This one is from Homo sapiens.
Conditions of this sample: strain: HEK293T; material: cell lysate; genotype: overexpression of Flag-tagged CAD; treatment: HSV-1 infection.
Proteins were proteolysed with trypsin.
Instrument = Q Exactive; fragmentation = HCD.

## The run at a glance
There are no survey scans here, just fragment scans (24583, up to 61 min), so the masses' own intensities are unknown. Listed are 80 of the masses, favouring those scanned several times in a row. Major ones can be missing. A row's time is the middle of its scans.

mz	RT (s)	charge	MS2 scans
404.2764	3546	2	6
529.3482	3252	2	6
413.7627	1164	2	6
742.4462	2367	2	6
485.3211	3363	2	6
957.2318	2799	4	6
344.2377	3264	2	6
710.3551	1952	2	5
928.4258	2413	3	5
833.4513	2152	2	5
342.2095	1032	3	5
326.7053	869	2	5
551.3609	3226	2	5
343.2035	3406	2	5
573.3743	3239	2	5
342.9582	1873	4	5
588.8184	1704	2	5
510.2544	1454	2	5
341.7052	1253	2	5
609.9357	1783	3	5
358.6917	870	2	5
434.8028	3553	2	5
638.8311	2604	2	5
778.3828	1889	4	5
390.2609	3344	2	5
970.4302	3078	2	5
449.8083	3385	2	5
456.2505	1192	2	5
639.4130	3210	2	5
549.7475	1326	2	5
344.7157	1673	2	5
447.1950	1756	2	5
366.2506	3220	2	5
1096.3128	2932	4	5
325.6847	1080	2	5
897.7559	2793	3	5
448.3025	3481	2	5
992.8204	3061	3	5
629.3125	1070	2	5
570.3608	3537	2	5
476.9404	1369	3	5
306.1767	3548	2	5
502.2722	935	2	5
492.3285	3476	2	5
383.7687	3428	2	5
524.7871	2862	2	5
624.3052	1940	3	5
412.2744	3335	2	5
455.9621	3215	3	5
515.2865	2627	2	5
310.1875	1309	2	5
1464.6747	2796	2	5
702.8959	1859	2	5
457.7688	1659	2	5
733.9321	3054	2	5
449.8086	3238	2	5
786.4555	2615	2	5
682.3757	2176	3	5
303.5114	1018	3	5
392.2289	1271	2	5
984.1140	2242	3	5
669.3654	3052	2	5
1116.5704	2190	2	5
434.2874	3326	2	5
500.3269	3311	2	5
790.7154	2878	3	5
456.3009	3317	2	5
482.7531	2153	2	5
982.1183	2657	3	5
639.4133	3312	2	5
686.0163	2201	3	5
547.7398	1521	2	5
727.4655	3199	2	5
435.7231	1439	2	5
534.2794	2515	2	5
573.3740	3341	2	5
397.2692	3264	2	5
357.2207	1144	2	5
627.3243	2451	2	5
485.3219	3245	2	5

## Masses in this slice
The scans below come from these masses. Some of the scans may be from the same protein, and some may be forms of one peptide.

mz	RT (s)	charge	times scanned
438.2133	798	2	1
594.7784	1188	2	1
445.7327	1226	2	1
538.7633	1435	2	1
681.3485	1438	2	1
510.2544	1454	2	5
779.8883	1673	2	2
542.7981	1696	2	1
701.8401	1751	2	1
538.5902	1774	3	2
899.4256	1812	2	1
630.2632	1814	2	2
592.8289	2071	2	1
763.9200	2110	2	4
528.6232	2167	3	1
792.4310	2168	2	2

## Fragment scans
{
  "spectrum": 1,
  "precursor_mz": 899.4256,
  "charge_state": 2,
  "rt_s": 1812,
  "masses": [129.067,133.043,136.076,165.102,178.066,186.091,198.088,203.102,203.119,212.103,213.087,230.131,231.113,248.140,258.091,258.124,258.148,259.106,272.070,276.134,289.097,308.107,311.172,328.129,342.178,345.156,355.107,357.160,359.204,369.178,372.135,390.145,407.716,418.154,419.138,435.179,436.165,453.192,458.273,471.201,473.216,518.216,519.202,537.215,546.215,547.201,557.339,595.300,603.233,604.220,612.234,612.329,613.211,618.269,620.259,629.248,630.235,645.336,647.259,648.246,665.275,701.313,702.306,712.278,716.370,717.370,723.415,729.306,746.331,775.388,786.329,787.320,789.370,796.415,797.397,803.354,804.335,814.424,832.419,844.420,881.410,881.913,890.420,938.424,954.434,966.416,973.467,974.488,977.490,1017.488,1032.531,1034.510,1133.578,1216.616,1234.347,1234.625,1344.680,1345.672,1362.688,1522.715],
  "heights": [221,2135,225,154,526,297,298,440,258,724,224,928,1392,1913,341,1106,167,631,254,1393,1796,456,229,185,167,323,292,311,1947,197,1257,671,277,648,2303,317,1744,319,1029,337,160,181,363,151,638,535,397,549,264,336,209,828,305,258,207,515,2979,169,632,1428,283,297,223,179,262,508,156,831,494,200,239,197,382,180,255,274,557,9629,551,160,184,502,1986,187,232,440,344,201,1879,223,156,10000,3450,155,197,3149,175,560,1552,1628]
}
Putative IDs:
* QFC[Carbamidomethyl]QTVGYPC[Carbamidomethyl]VVRPS - confident, 99%
Source protein: Multifunctional protein CAD (CAD, P27708)
Fragment assignments:
imm C(cam) 133.043
imm Y 136.076
y2 203.102
a2 248.140
internal PC[Carbamidomethyl] 258.091
b2-H2O 258.124
b2-NH3 259.106
b2 276.134
internal C[Carbamidomethyl]Q 289.097
internal FC[Carbamidomethyl] 308.107
y3-NH3 342.178
internal PC[Carbamidomethyl]V 357.160
y3 359.204
internal C[Carbamidomethyl]QT-H2O 372.135
internal C[Carbamidomethyl]QT 390.145
y7++ 407.716
b3-H2O 418.154
b3-NH3 419.138
b3 436.165
y4 458.273
internal FC[Carbamidomethyl]QT 537.215
b4-H2O 546.215
b4-NH3 547.201
y5 557.339
internal PC[Carbamidomethyl]VVR 612.329
b5-H2O 647.259
b5-NH3 648.246
b5 665.275
y6 717.370
b6-H2O 746.331
b13-H2O++ 789.370
y7-H2O 796.415
y7-NH3 797.397
b7-H2O 803.354
b7-NH3 804.335
y7 814.424
p-H2O++ 890.420
b8-H2O 966.416
y8 977.490
y9-NH3 1017.488
y9 1034.510
y10 1133.578
y11-H2O 1216.616
y11 1234.625
y12-H2O 1344.680
y12 1362.688
y13 1522.715

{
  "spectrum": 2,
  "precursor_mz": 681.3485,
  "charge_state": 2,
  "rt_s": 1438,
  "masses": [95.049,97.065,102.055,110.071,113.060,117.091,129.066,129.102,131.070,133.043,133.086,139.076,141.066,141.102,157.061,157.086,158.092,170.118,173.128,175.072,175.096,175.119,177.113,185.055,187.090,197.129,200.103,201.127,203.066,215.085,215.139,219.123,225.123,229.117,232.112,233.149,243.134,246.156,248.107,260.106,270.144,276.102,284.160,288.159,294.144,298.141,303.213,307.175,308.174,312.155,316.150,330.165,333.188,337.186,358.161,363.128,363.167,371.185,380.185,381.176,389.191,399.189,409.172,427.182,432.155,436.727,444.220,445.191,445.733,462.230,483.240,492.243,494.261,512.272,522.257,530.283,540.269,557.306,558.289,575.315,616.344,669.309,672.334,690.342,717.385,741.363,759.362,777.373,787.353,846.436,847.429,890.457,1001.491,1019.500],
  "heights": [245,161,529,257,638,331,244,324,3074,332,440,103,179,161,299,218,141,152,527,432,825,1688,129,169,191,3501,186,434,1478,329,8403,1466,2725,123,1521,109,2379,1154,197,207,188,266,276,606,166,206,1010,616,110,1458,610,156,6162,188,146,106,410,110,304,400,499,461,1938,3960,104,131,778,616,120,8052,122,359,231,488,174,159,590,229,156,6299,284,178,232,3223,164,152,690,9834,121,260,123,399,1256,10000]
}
Putative IDs:
* WRELSDLESAR - fairly confident, 90%
Source protein: Multifunctional protein CAD (CAD, P27708)
Fragment assignments:
imm E 102.055
y1-NH3 158.092
internal SD-CO 175.072
y1 175.119
internal SD-H2O 185.055
internal SD 203.066
internal EL-CO 215.139
internal EL-H2O 225.123
internal DL 229.117
internal EL 243.134
y2 246.156
y5++ 288.159
internal LSD-H2O 298.141
internal ELS-H2O 312.155
internal LSD 316.150
internal ELS 330.165
y3 333.188
internal DLE 358.161
y7-H2O++ 380.185
y7++ 389.191
y8-H2O++ 436.727
y4-H2O 444.220
internal ELSD 445.191
y8++ 445.733
y4 462.230
y5-H2O 557.306
y5-NH3 558.289
y5 575.315
y6 690.342
y7-H2O 759.362
y7 777.373
y8 890.457
y9-H2O 1001.491
y9 1019.500

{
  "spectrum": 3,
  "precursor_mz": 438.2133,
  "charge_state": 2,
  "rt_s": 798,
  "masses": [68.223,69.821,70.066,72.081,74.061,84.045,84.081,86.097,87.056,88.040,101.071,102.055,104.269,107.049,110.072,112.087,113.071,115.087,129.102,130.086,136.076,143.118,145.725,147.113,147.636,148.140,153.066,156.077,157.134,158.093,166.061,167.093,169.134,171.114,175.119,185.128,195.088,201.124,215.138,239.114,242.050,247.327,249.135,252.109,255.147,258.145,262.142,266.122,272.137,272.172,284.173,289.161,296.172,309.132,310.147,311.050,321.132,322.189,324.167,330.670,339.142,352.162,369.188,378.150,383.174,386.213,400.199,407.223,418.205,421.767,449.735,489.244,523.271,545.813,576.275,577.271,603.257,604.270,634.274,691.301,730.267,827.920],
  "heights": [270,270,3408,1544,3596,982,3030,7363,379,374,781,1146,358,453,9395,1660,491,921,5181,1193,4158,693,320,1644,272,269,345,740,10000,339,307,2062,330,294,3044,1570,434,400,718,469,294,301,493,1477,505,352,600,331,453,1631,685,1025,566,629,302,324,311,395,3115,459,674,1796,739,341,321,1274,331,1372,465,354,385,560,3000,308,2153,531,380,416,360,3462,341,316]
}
Putative IDs:
* AIDSAENR - confident, 99%
Source protein: Multifunctional protein CAD (CAD, P27708)
Fragment assignments:
imm E-H2O 84.045
imm L/I 86.097
imm N 87.056
imm D 88.040
imm E 102.055
imm R-NH3 112.087
a2 157.134
y1-NH3 158.093
y1 175.119
b2 185.128
y2-NH3 272.137
y2 289.161
y3-H2O 400.199
y3 418.205
y4 489.244
y5 576.275
y6 691.301

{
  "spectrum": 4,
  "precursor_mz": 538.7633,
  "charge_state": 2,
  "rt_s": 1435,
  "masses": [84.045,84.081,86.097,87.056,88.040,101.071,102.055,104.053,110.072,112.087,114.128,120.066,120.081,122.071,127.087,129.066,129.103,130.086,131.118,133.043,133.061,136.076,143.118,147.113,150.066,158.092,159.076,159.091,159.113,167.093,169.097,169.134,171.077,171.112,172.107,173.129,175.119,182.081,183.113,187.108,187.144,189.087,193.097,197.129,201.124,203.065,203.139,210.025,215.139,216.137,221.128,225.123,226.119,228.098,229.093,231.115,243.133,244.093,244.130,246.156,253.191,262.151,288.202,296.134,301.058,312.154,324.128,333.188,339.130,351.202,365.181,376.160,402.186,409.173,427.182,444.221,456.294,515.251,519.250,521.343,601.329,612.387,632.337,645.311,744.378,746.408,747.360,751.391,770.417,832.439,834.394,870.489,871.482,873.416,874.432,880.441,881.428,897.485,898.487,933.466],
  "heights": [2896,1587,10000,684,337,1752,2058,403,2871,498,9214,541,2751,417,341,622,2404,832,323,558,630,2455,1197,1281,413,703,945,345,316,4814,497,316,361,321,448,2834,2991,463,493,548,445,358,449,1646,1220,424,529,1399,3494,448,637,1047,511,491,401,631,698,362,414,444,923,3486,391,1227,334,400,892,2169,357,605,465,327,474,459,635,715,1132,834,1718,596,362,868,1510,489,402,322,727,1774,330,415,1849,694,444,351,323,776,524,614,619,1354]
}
Against scan 2, this peptide measures about 285.17 Da lighter. Shared peaks include that scan's y1, y2 and y3.
Putative IDs:
* ELSDLE[Carbamidomethyl]SAR - leaning, 75%
* other - doubtful, 25%
Source protein: Multifunctional protein CAD (CAD, P27708), if the peptide is right
Fragment assignments:
imm E-H2O 84.045
imm L/I 86.097
imm D 88.040
a1 102.055
imm R-NH3 112.087
y1-NH3 158.092
y1 175.119
a2 215.139
b2-H2O 225.123
b2 243.133
y2 246.156
b3-H2O 312.154
y3 333.188
y6-H2O++ 365.181
b4-H2O 427.182
y4 519.250
y5 632.337
y6 747.360
y7 834.394

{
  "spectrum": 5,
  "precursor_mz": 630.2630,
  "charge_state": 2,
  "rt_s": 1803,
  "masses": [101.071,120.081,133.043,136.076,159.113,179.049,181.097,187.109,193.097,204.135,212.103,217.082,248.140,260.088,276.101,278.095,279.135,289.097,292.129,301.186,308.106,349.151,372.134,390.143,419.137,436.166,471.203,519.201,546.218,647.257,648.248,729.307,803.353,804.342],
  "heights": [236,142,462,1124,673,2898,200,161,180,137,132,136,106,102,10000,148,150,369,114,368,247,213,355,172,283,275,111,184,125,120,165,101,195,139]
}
Relative to scan 1, this peptide measures about 538.33 Da lighter. Shared peaks include scan 1's b3. Moved by the same mass: scan 1's y6 to 179.049 (y1 here), y7 to 276.101 (y2 here).
Putative IDs:
* QFC[Carbamidomethyl]QTVGYPC[Carbamidomethyl] - tentative, 60%
* other - tentative, 40%
Source protein: Multifunctional protein CAD (CAD, P27708), if the peptide is right
Fragment assignments:
a1 101.071
imm F 120.081
imm C(cam) 133.043
imm Y 136.076
y1 179.049
a2 248.140
y2 276.101
internal C[Carbamidomethyl]Q 289.097
internal FC[Carbamidomethyl] 308.106
internal C[Carbamidomethyl]QT-H2O 372.134
internal C[Carbamidomethyl]QT 390.143
b3-NH3 419.137
b3 436.166
b4-H2O 546.218
b5-H2O 647.257
b5-NH3 648.248
b7-H2O 803.353
b7-NH3 804.342

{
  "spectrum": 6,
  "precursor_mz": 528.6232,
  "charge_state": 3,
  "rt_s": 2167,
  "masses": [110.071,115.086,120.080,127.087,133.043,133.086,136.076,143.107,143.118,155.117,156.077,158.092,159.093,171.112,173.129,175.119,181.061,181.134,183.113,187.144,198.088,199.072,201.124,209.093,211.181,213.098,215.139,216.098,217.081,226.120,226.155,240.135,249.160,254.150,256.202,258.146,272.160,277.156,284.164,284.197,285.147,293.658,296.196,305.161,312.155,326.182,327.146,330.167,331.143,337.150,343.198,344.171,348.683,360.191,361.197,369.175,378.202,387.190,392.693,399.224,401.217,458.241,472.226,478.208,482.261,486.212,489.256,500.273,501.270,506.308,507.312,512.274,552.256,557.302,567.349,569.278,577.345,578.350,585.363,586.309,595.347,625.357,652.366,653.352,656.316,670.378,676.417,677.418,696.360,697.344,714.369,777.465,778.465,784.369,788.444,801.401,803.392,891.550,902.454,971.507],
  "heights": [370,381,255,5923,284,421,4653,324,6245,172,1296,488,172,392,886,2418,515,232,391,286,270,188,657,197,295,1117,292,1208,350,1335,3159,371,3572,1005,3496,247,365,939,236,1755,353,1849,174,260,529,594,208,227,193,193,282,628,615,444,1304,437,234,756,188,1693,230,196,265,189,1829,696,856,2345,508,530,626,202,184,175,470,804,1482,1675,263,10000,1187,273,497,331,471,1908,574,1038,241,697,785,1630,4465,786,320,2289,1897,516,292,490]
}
Putative IDs:
* [Carbamidomethyl]-LLDTIGISQPQWR - fairly confident, 90%
Source protein: Multifunctional protein CAD (CAD, P27708)
Fragment assignments:
a1 143.118
y1-NH3 158.092
imm W 159.093
b1 171.112
internal IS-CO 173.129
y1 175.119
internal IS-H2O 183.113
internal TI-CO 187.144
internal SQ-H2O 198.088
internal DT-H2O 199.072
internal IS 201.124
internal TI 215.139
internal SQ 216.098
internal DT 217.081
internal QP 226.120
internal GIS-H2O 240.135
internal TIG-H2O 254.150
a2 256.202
internal GIS 258.146
internal TIG 272.160
b2 284.197
y4-NH3++ 285.147
y4++ 293.658
internal LDT-H2O 312.155
internal LDT 330.167
y2-NH3 344.171
y2 361.197
internal DTIG 387.190
y6-NH3++ 392.693
b3 399.224
y3-NH3 472.226
b4-H2O 482.261
y3 489.256
b4 500.273
y4-NH3 569.278
y4 586.309
b5-H2O 595.347
b6-H2O 652.366
b6 670.378
y5-NH3 697.344
y5 714.369
y6-NH3 784.369
y6 801.401
y8 971.507

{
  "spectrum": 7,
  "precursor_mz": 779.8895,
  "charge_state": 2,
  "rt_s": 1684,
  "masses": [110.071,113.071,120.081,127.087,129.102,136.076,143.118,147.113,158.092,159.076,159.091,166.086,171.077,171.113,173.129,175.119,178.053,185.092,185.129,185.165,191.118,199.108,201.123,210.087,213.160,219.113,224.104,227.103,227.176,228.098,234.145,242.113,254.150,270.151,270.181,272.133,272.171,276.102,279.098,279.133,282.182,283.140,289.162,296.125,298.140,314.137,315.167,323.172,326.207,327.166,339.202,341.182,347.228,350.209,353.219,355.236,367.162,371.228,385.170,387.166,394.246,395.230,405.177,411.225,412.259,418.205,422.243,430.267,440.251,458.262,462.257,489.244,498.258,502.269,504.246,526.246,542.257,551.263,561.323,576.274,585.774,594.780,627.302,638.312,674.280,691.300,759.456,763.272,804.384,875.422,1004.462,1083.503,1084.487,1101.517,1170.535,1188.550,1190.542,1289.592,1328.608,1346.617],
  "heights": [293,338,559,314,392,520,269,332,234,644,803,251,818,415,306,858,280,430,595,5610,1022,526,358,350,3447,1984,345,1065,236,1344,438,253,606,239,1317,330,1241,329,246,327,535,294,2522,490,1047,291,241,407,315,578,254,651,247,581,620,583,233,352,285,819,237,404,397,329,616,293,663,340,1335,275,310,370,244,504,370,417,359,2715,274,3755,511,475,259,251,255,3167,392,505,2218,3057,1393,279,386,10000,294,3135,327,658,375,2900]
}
Relative to scan 3, this peptide measures about 683.35 Da heavier. The peaks in common include that scan's y1, y2, y3, y4, y5 and y6.
Putative IDs:
* VLGTSPEAIDSAENR - confident, 99%
Source protein: Multifunctional protein CAD (CAD, P27708)
Fragment assignments:
internal LG-CO 143.118
y1-NH3 158.092
internal GT 159.076
internal LG 171.113
y1 175.119
internal SP 185.092
internal AI 185.129
a2 185.165
internal PE-CO 199.108
b2 213.160
internal PE 227.103
b3 270.181
y2-NH3 272.133
y2 289.162
internal SPE-H2O 296.125
internal PEA 298.140
internal SPE 314.137
b4-H2O 353.219
b4 371.228
internal SPEA 385.170
internal PEAI 411.225
y3 418.205
a5 430.267
b5-H2O 440.251
b5 458.262
y4 489.244
y10-H2O++ 542.257
y10++ 551.263
y5 576.274
y11-H2O++ 585.774
y11++ 594.780
y6-NH3 674.280
y6 691.300
y7 804.384
y8 875.422
y9 1004.462
y10-H2O 1083.503
y10-NH3 1084.487
y10 1101.517
y11-H2O 1170.535
y11 1188.550
y12 1289.592
y13-H2O 1328.608
y13 1346.617

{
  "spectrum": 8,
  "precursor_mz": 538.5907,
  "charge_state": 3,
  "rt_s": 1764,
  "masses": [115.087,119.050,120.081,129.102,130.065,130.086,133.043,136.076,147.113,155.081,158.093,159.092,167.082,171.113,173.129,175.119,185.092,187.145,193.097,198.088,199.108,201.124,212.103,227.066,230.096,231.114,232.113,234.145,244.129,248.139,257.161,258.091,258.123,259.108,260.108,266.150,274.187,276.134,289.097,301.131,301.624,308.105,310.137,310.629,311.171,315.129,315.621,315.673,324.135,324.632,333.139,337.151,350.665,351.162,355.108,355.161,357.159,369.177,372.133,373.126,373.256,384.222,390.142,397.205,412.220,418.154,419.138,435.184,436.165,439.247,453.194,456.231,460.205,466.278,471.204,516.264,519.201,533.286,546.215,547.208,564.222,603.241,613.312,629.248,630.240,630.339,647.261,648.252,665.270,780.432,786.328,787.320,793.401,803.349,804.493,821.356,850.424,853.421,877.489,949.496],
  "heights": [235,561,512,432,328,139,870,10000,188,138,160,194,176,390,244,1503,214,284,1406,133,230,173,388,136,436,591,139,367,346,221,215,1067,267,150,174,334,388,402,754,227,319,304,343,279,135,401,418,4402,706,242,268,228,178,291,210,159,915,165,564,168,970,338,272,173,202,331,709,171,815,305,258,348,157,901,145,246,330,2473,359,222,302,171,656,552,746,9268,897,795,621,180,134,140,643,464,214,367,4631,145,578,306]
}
Compared with scan 1, this peptide measures about 184.09 Da lighter. The peaks in common include that scan's b2, b3 and b5. Moved by the same mass: that scan's y3 to 175.119 (y1 here), y4 to 274.187 (y2 here), y5 to 373.256 (y3 here), y6 to 533.286 (y4 here), y7 to 630.339 (y5 here).
Putative IDs:
* QFC[Carbamidomethyl]QTVGYPC[Carbamidomethyl]VVR - confident, 99%
Source protein: Multifunctional protein CAD (CAD, P27708)
Fragment assignments:
imm F 120.081
imm C(cam) 133.043
imm Y 136.076
y1-NH3 158.093
internal TV-CO 173.129
y1 175.119
internal TV 201.124
internal PC[Carbamidomethyl]-CO 230.096
internal C[Carbamidomethyl]V-CO 232.113
a2 248.139
y2-NH3 257.161
internal PC[Carbamidomethyl] 258.091
b2-H2O 258.123
b2-NH3 259.108
internal C[Carbamidomethyl]V 260.108
y2 274.187
b2 276.134
internal C[Carbamidomethyl]Q 289.097
internal FC[Carbamidomethyl] 308.105
y5++ 315.673
internal PC[Carbamidomethyl]V 357.159
internal C[Carbamidomethyl]QT-H2O 372.133
y3 373.256
internal C[Carbamidomethyl]QT 390.142
y6++ 397.205
b3-H2O 418.154
b3-NH3 419.138
b3 436.165
y4-NH3 516.264
y4 533.286
b4-H2O 546.215
b4 564.222
y5-NH3 613.312
y5 630.339
b5-H2O 647.261
b5 665.270
y6 793.401
b7-H2O 803.349
b7 821.356
y7 850.424
y8 949.496

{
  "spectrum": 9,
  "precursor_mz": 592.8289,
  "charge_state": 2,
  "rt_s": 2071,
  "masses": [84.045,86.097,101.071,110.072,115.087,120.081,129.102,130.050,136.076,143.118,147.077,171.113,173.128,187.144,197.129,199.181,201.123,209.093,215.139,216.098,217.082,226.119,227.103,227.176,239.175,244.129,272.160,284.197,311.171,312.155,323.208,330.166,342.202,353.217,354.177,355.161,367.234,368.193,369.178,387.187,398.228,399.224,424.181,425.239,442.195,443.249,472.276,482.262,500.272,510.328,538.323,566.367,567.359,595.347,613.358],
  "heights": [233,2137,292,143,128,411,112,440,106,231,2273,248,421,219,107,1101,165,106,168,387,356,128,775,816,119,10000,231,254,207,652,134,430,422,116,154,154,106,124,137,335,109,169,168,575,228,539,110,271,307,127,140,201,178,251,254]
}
Putative IDs:
* LLDTIGISQPQ - confident, 99%
Source protein: Multifunctional protein CAD (CAD, P27708)
Fragment assignments:
imm Q-NH3 84.045
imm L/I 86.097
imm Q 101.071
y1-NH3 130.050
internal IG-CO 143.118
y1 147.077
internal IG 171.113
internal IS-CO 173.128
internal TI-CO 187.144
internal TI-H2O 197.129
a2 199.181
internal IS 201.123
internal TI 215.139
internal SQ 216.098
internal DT 217.082
y2-H2O 226.119
y2-NH3 227.103
b2 227.176
y2 244.129
internal TIG 272.160
internal IGI 284.197
internal LDT-H2O 312.155
internal LDT 330.166
b3 342.202
y3-H2O 354.177
y3-NH3 355.161
internal DTIG 387.187
b4-H2O 425.239
y4-NH3 442.195
b4 443.249
b5-H2O 538.323
b6-H2O 595.347
b6 613.358

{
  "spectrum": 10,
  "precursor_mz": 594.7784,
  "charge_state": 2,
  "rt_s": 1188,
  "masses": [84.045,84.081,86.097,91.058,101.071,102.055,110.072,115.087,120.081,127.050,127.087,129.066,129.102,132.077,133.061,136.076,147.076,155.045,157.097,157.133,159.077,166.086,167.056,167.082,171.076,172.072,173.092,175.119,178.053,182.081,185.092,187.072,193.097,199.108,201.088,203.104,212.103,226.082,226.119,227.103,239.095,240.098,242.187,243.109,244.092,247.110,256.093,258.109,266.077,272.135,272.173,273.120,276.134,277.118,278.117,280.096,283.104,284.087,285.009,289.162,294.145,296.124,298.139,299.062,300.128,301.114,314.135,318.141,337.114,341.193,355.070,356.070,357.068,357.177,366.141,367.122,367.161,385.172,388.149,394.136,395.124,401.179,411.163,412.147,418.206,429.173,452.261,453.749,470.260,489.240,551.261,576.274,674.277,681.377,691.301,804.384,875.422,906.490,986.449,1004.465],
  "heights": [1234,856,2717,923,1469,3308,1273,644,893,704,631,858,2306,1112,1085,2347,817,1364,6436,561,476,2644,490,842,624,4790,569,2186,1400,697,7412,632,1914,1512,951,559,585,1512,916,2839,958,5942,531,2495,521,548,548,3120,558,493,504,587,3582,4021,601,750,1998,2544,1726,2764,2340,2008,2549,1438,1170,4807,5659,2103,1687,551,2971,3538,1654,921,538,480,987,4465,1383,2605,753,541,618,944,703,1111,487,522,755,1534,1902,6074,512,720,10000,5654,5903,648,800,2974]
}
Relative to scan 3, this peptide measures about 313.13 Da heavier. Shared peaks include that scan's y1, y2, y3, y4, y5 and y6.
Putative IDs:
* SPEAIDSAENR - confident, 99%
Source protein: Multifunctional protein CAD (CAD, P27708)
Fragment assignments:
imm E-H2O 84.045
imm L/I 86.097
imm E 102.055
a2 157.097
b2-H2O 167.082
y1 175.119
b2 185.092
y2-NH3 272.135
y2 289.162
b3-H2O 296.124
internal PEA 298.139
b3 314.135
a4 357.177
b4-H2O 367.161
b4 385.172
y3-NH3 401.179
y3 418.206
y4 489.240
y10++ 551.261
y5 576.274
y6-NH3 674.277
y6 691.301
y7 804.384
y8 875.422
y9-H2O 986.449
y9 1004.465

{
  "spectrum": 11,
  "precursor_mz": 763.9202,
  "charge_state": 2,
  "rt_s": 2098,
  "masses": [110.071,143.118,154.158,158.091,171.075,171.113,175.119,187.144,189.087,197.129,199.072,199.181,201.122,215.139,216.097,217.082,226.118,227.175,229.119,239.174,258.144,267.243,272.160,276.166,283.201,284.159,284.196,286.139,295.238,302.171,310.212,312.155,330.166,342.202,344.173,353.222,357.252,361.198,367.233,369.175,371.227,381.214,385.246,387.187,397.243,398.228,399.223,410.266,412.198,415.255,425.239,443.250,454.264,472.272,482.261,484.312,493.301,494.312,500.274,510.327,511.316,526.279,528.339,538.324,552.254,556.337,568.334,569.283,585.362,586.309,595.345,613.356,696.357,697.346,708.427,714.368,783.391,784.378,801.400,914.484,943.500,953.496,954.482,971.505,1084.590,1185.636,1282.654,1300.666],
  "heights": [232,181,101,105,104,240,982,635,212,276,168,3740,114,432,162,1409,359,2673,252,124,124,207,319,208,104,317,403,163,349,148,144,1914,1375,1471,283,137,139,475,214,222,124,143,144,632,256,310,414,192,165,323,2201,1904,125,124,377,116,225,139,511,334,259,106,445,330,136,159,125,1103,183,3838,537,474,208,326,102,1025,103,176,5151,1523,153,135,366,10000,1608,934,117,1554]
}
Compared with scan 6, the neutral mass is about 57.02 Da lighter. Recurring here: that scan's y1, y2, y4, y5, y6 and y8. Moved by the same mass: that scan's b2 to 227.175, b3 to 342.202, b4 to 443.250, b6 to 613.356.
Putative IDs:
* LLDTIGISQPQWR - confident, 99%
Source protein: Multifunctional protein CAD (CAD, P27708)
Fragment assignments:
internal IG-CO 143.118
y1-NH3 158.091
internal IG 171.113
y1 175.119
internal TI-CO 187.144
internal DT-CO 189.087
internal TI-H2O 197.129
internal DT-H2O 199.072
a2 199.181
internal IS 201.122
internal TI 215.139
internal SQ 216.097
internal DT 217.082
internal QP 226.118
b2 227.175
internal LD 229.119
internal GIS 258.144
internal TIG 272.160
internal IGI 284.196
internal LDT-H2O 312.155
internal LDT 330.166
b3 342.202
y2-NH3 344.173
y2 361.198
internal IGIS 371.227
internal TIGI 385.246
internal DTIG 387.187
internal PQW 412.198
a4 415.255
b4-H2O 425.239
b4 443.250
a5 528.339
b5-H2O 538.324
b5 556.337
y4-NH3 569.283
a6 585.362
y4 586.309
b6-H2O 595.345
b6 613.356
y5-NH3 697.346
b7-H2O 708.427
y5 714.368
y6-H2O 783.391
y6-NH3 784.378
y6 801.400
y7 914.484
y8-H2O 953.496
y8-NH3 954.482
y8 971.505
y9 1084.590
y10 1185.636
y11-H2O 1282.654
y11 1300.666

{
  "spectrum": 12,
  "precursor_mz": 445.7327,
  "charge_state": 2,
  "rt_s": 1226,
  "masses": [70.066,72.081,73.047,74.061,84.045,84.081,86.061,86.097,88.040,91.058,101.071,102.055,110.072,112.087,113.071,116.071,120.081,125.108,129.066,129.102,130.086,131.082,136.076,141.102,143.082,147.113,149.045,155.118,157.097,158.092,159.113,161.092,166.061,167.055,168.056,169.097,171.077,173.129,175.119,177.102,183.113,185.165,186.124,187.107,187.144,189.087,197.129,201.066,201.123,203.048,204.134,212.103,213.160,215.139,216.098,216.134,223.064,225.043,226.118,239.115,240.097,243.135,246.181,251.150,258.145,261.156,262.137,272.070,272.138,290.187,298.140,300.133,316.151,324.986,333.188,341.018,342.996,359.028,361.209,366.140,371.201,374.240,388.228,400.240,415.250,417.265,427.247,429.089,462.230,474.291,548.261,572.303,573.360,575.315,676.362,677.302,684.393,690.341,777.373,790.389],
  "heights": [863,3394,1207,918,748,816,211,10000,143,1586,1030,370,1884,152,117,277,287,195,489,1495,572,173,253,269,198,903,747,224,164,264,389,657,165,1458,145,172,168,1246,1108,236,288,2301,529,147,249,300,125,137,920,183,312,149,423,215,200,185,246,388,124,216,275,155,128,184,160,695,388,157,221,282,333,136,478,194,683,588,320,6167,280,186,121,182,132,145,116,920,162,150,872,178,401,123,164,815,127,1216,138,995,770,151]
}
Against scan 2, this peptide measures about 471.23 Da lighter. Recurring here: scan 2's y1, y3, y4, y5, y6 and y7.
Putative IDs:
* LSDLESAR - fairly confident, 90%
Source protein: Multifunctional protein CAD (CAD, P27708)
Fragment assignments:
imm E-H2O 84.045
imm L/I 86.097
imm D 88.040
imm E 102.055
imm R-NH3 112.087
y1-NH3 158.092
a2 173.129
y1 175.119
b2-H2O 183.113
b2 201.123
b3-H2O 298.140
b3 316.151
y3 333.188
y4 462.230
y5 575.315
y6 690.341
y7 777.373

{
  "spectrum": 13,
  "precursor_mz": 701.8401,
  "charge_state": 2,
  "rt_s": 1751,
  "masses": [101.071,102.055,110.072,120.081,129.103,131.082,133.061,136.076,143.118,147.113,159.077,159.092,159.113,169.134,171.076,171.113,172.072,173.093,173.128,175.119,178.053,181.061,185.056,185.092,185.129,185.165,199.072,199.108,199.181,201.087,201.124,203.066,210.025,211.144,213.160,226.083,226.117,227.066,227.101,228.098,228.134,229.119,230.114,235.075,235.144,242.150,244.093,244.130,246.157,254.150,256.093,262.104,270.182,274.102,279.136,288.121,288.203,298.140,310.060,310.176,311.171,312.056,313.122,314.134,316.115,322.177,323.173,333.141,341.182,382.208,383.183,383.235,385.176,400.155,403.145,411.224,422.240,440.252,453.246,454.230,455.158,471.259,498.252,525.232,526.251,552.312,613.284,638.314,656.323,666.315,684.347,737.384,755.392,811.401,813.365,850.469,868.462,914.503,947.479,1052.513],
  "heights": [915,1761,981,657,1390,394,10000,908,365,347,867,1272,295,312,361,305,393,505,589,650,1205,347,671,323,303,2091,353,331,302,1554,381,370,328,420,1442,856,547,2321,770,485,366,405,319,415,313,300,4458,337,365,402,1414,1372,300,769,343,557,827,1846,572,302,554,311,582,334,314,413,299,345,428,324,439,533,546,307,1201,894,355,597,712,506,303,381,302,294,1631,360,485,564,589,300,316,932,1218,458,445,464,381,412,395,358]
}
Compared with scan 7, the neutral mass is about 156.10 Da lighter. Shared peaks include that scan's b2 and b3. Shifted by that mass: scan 7's y2 to 133.061 (y1 here), y3 to 262.104 (y2 here), y4 to 333.141 (y3 here).
Putative IDs:
* VLGTSPEAIDSAEN - confident, 99%
Source protein: Multifunctional protein CAD (CAD, P27708)
Fragment assignments:
imm E 102.055
y1 133.061
a2 185.165
b2 213.160
y2-H2O 244.093
internal DSA-H2O 256.093
y2 262.104
b3 270.182
internal DSA 274.102
internal SAE 288.121
internal PEA 298.140
internal SPE 314.134
y3-NH3 316.115
y3 333.141
y4-NH3 403.145
internal PEAI 411.224
b5-H2O 440.252
internal PEAID 526.251
internal PEAIDS 613.284
b8-H2O 737.384
b8 755.392
b9-H2O 850.469

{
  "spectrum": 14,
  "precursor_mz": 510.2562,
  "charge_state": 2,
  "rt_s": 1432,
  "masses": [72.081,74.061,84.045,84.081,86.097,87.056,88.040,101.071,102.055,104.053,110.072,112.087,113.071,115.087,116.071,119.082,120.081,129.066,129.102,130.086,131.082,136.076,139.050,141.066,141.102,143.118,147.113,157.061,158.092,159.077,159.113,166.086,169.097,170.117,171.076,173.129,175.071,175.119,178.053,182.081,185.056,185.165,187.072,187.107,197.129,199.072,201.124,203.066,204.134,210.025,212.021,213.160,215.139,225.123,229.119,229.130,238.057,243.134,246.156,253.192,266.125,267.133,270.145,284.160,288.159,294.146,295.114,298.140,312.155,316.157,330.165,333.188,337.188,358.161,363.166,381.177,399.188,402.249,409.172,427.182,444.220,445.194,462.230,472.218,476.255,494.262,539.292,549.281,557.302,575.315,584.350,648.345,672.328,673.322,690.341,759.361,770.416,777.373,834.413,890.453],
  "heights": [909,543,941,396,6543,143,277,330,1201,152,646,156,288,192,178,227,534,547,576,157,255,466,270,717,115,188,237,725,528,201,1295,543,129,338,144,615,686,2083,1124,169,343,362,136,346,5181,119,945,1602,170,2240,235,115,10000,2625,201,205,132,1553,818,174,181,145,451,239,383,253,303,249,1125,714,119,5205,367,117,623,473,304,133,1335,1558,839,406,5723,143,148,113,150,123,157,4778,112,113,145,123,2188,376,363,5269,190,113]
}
Compared with scan 12, the neutral mass is about 129.05 Da heavier. Shared peaks include scan 12's y1, y3, y4, y5, y6 and y7. Moved by the same mass: that scan's b2 to 330.165 (b3 here), b3 to 445.194 (b4 here).
Putative IDs:
* ELSDLESAR - confident, 99%
Source protein: Multifunctional protein CAD (CAD, P27708)
Fragment assignments:
imm E-H2O 84.045
imm L/I 86.097
imm D 88.040
a1 102.055
imm R-NH3 112.087
internal SA-CO 131.082
internal SA-H2O 141.066
y1-NH3 158.092
internal SA 159.077
internal LS-CO 173.129
internal SD-CO 175.071
y1 175.119
internal SD-H2O 185.056
internal LS 201.124
internal SD 203.066
a2 215.139
b2-H2O 225.123
internal DL 229.119
y2-NH3 229.130
b2 243.134
y2 246.156
y5++ 288.159
b3-H2O 312.155
b3 330.165
y3 333.188
internal DLE 358.161
b4-H2O 427.182
y4-H2O 444.220
b4 445.194
y4 462.230
y5-H2O 557.302
y5 575.315
y6-H2O 672.328
y6 690.341
y7-H2O 759.361
y7 777.373
y8 890.453

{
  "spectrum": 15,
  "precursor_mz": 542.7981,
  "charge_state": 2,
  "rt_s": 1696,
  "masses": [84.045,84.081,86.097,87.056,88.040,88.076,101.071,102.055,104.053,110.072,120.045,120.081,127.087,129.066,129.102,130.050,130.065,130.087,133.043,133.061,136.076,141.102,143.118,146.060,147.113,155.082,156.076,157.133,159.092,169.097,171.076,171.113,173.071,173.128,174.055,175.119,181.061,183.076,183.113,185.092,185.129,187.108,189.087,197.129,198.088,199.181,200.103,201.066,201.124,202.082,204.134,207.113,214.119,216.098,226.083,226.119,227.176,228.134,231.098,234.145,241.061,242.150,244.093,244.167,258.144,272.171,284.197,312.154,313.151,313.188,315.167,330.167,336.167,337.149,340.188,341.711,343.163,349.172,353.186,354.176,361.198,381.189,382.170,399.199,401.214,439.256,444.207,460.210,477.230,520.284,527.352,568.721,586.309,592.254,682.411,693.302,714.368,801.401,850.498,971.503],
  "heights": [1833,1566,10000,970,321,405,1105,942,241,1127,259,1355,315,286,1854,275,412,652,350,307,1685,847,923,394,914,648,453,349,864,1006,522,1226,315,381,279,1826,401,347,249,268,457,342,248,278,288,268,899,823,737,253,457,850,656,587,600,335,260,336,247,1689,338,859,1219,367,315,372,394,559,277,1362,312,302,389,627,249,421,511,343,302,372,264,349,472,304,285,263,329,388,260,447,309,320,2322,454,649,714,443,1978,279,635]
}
Compared with scan 11, this peptide measures about 442.24 Da lighter. The peaks in common include scan 11's y1, y2, y4, y5, y6 and y8. Shifted by that mass: that scan's b6 to 171.113 (b2 here).
Putative IDs:
* IGISQPQWR - confident, 99%
Source protein: Multifunctional protein CAD (CAD, P27708)
Fragment assignments:
imm Q-NH3 84.045
imm L/I 86.097
imm Q 101.071
a2 143.118
imm W 159.092
b2 171.113
y1 175.119
internal GIS 258.144
b3 284.197
internal SQP 313.151
y5-NH3++ 349.172
internal QPQ 354.176
y2 361.198
y4 586.309
y5 714.368
y6 801.401
y8 971.503

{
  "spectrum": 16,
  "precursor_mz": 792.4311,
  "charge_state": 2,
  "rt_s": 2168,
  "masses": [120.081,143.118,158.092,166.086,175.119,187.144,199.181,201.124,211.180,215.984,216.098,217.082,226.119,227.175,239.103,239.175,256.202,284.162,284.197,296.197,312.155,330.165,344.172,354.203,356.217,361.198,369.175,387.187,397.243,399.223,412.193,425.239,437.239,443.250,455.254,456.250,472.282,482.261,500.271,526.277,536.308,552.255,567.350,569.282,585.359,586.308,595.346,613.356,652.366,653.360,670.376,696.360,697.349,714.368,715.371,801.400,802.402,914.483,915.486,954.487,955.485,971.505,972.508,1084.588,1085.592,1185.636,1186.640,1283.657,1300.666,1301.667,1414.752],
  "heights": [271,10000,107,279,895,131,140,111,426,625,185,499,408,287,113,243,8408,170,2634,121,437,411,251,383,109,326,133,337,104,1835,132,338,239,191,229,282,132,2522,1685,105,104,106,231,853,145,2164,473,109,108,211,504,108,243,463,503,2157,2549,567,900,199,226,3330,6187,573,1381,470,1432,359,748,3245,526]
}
The same neutral mass as scan 6, at another charge and at about the same time. Shared peaks include that scan's b4, b6, y1, y2, y4, y5, y6 and y8.
Putative IDs:
* [Carbamidomethyl]-LLDTIGISQPQWR - leaning, 70%
* other - doubtful, 30%
Source protein: Multifunctional protein CAD (CAD, P27708), if the peptide is right
Fragment assignments:
a1 143.118
y1-NH3 158.092
y1 175.119
internal IS 201.124
internal SQ 216.098
internal DT 217.082
internal QP 226.119
a2 256.202
b2 284.197
internal LDT-H2O 312.155
internal LDT 330.165
y2-NH3 344.172
y2 361.198
internal DTIG 387.187
b3 399.223
internal LDTI 443.250
b4-H2O 482.261
b4 500.271
y4-NH3 569.282
a5 585.359
y4 586.308
b5-H2O 595.346
b5 613.356
b6-H2O 652.366
b6 670.376
y5 714.368
y6 801.400
y7 914.483
y8-NH3 954.487
y8-NH3 13C 955.485
y8 971.505
y9 1084.588
y10 1185.636
y11 1300.666

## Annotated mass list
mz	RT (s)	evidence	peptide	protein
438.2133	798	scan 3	AIDSAENR	CAD
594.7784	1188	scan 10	SPEAIDSAENR	CAD
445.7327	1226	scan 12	LSDLESAR	CAD
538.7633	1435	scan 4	ELSDLE[Carbamidomethyl]SAR (uncertain)	CAD, if the peptide is right
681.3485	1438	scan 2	WRELSDLESAR	CAD
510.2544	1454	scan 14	ELSDLESAR	CAD
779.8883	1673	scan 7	VLGTSPEAIDSAENR	CAD
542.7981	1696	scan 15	IGISQPQWR	CAD
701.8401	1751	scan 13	VLGTSPEAIDSAEN	CAD
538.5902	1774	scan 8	QFC[Carbamidomethyl]QTVGYPC[Carbamidomethyl]VVR	CAD
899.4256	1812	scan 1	QFC[Carbamidomethyl]QTVGYPC[Carbamidomethyl]VVRPS	CAD
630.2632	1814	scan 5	QFC[Carbamidomethyl]QTVGYPC[Carbamidomethyl] (uncertain)	CAD, if the peptide is right
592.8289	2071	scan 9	LLDTIGISQPQ	CAD
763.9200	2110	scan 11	LLDTIGISQPQWR	CAD
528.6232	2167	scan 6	[Carbamidomethyl]-LLDTIGISQPQWR	CAD
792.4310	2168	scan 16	[Carbamidomethyl]-LLDTIGISQPQWR (uncertain)	CAD, if the peptide is right

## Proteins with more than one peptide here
- Scans 1, 2, 3, 6, 7, 8, 9, 10, 11, 12, 13, 14 and 15: 12 peptides of Multifunctional protein CAD (CAD, P27708). These scans cover residues 1034-1048 and 1054-1090 of its 2225 residues. Scans 4, 5 and 16 may belong here too.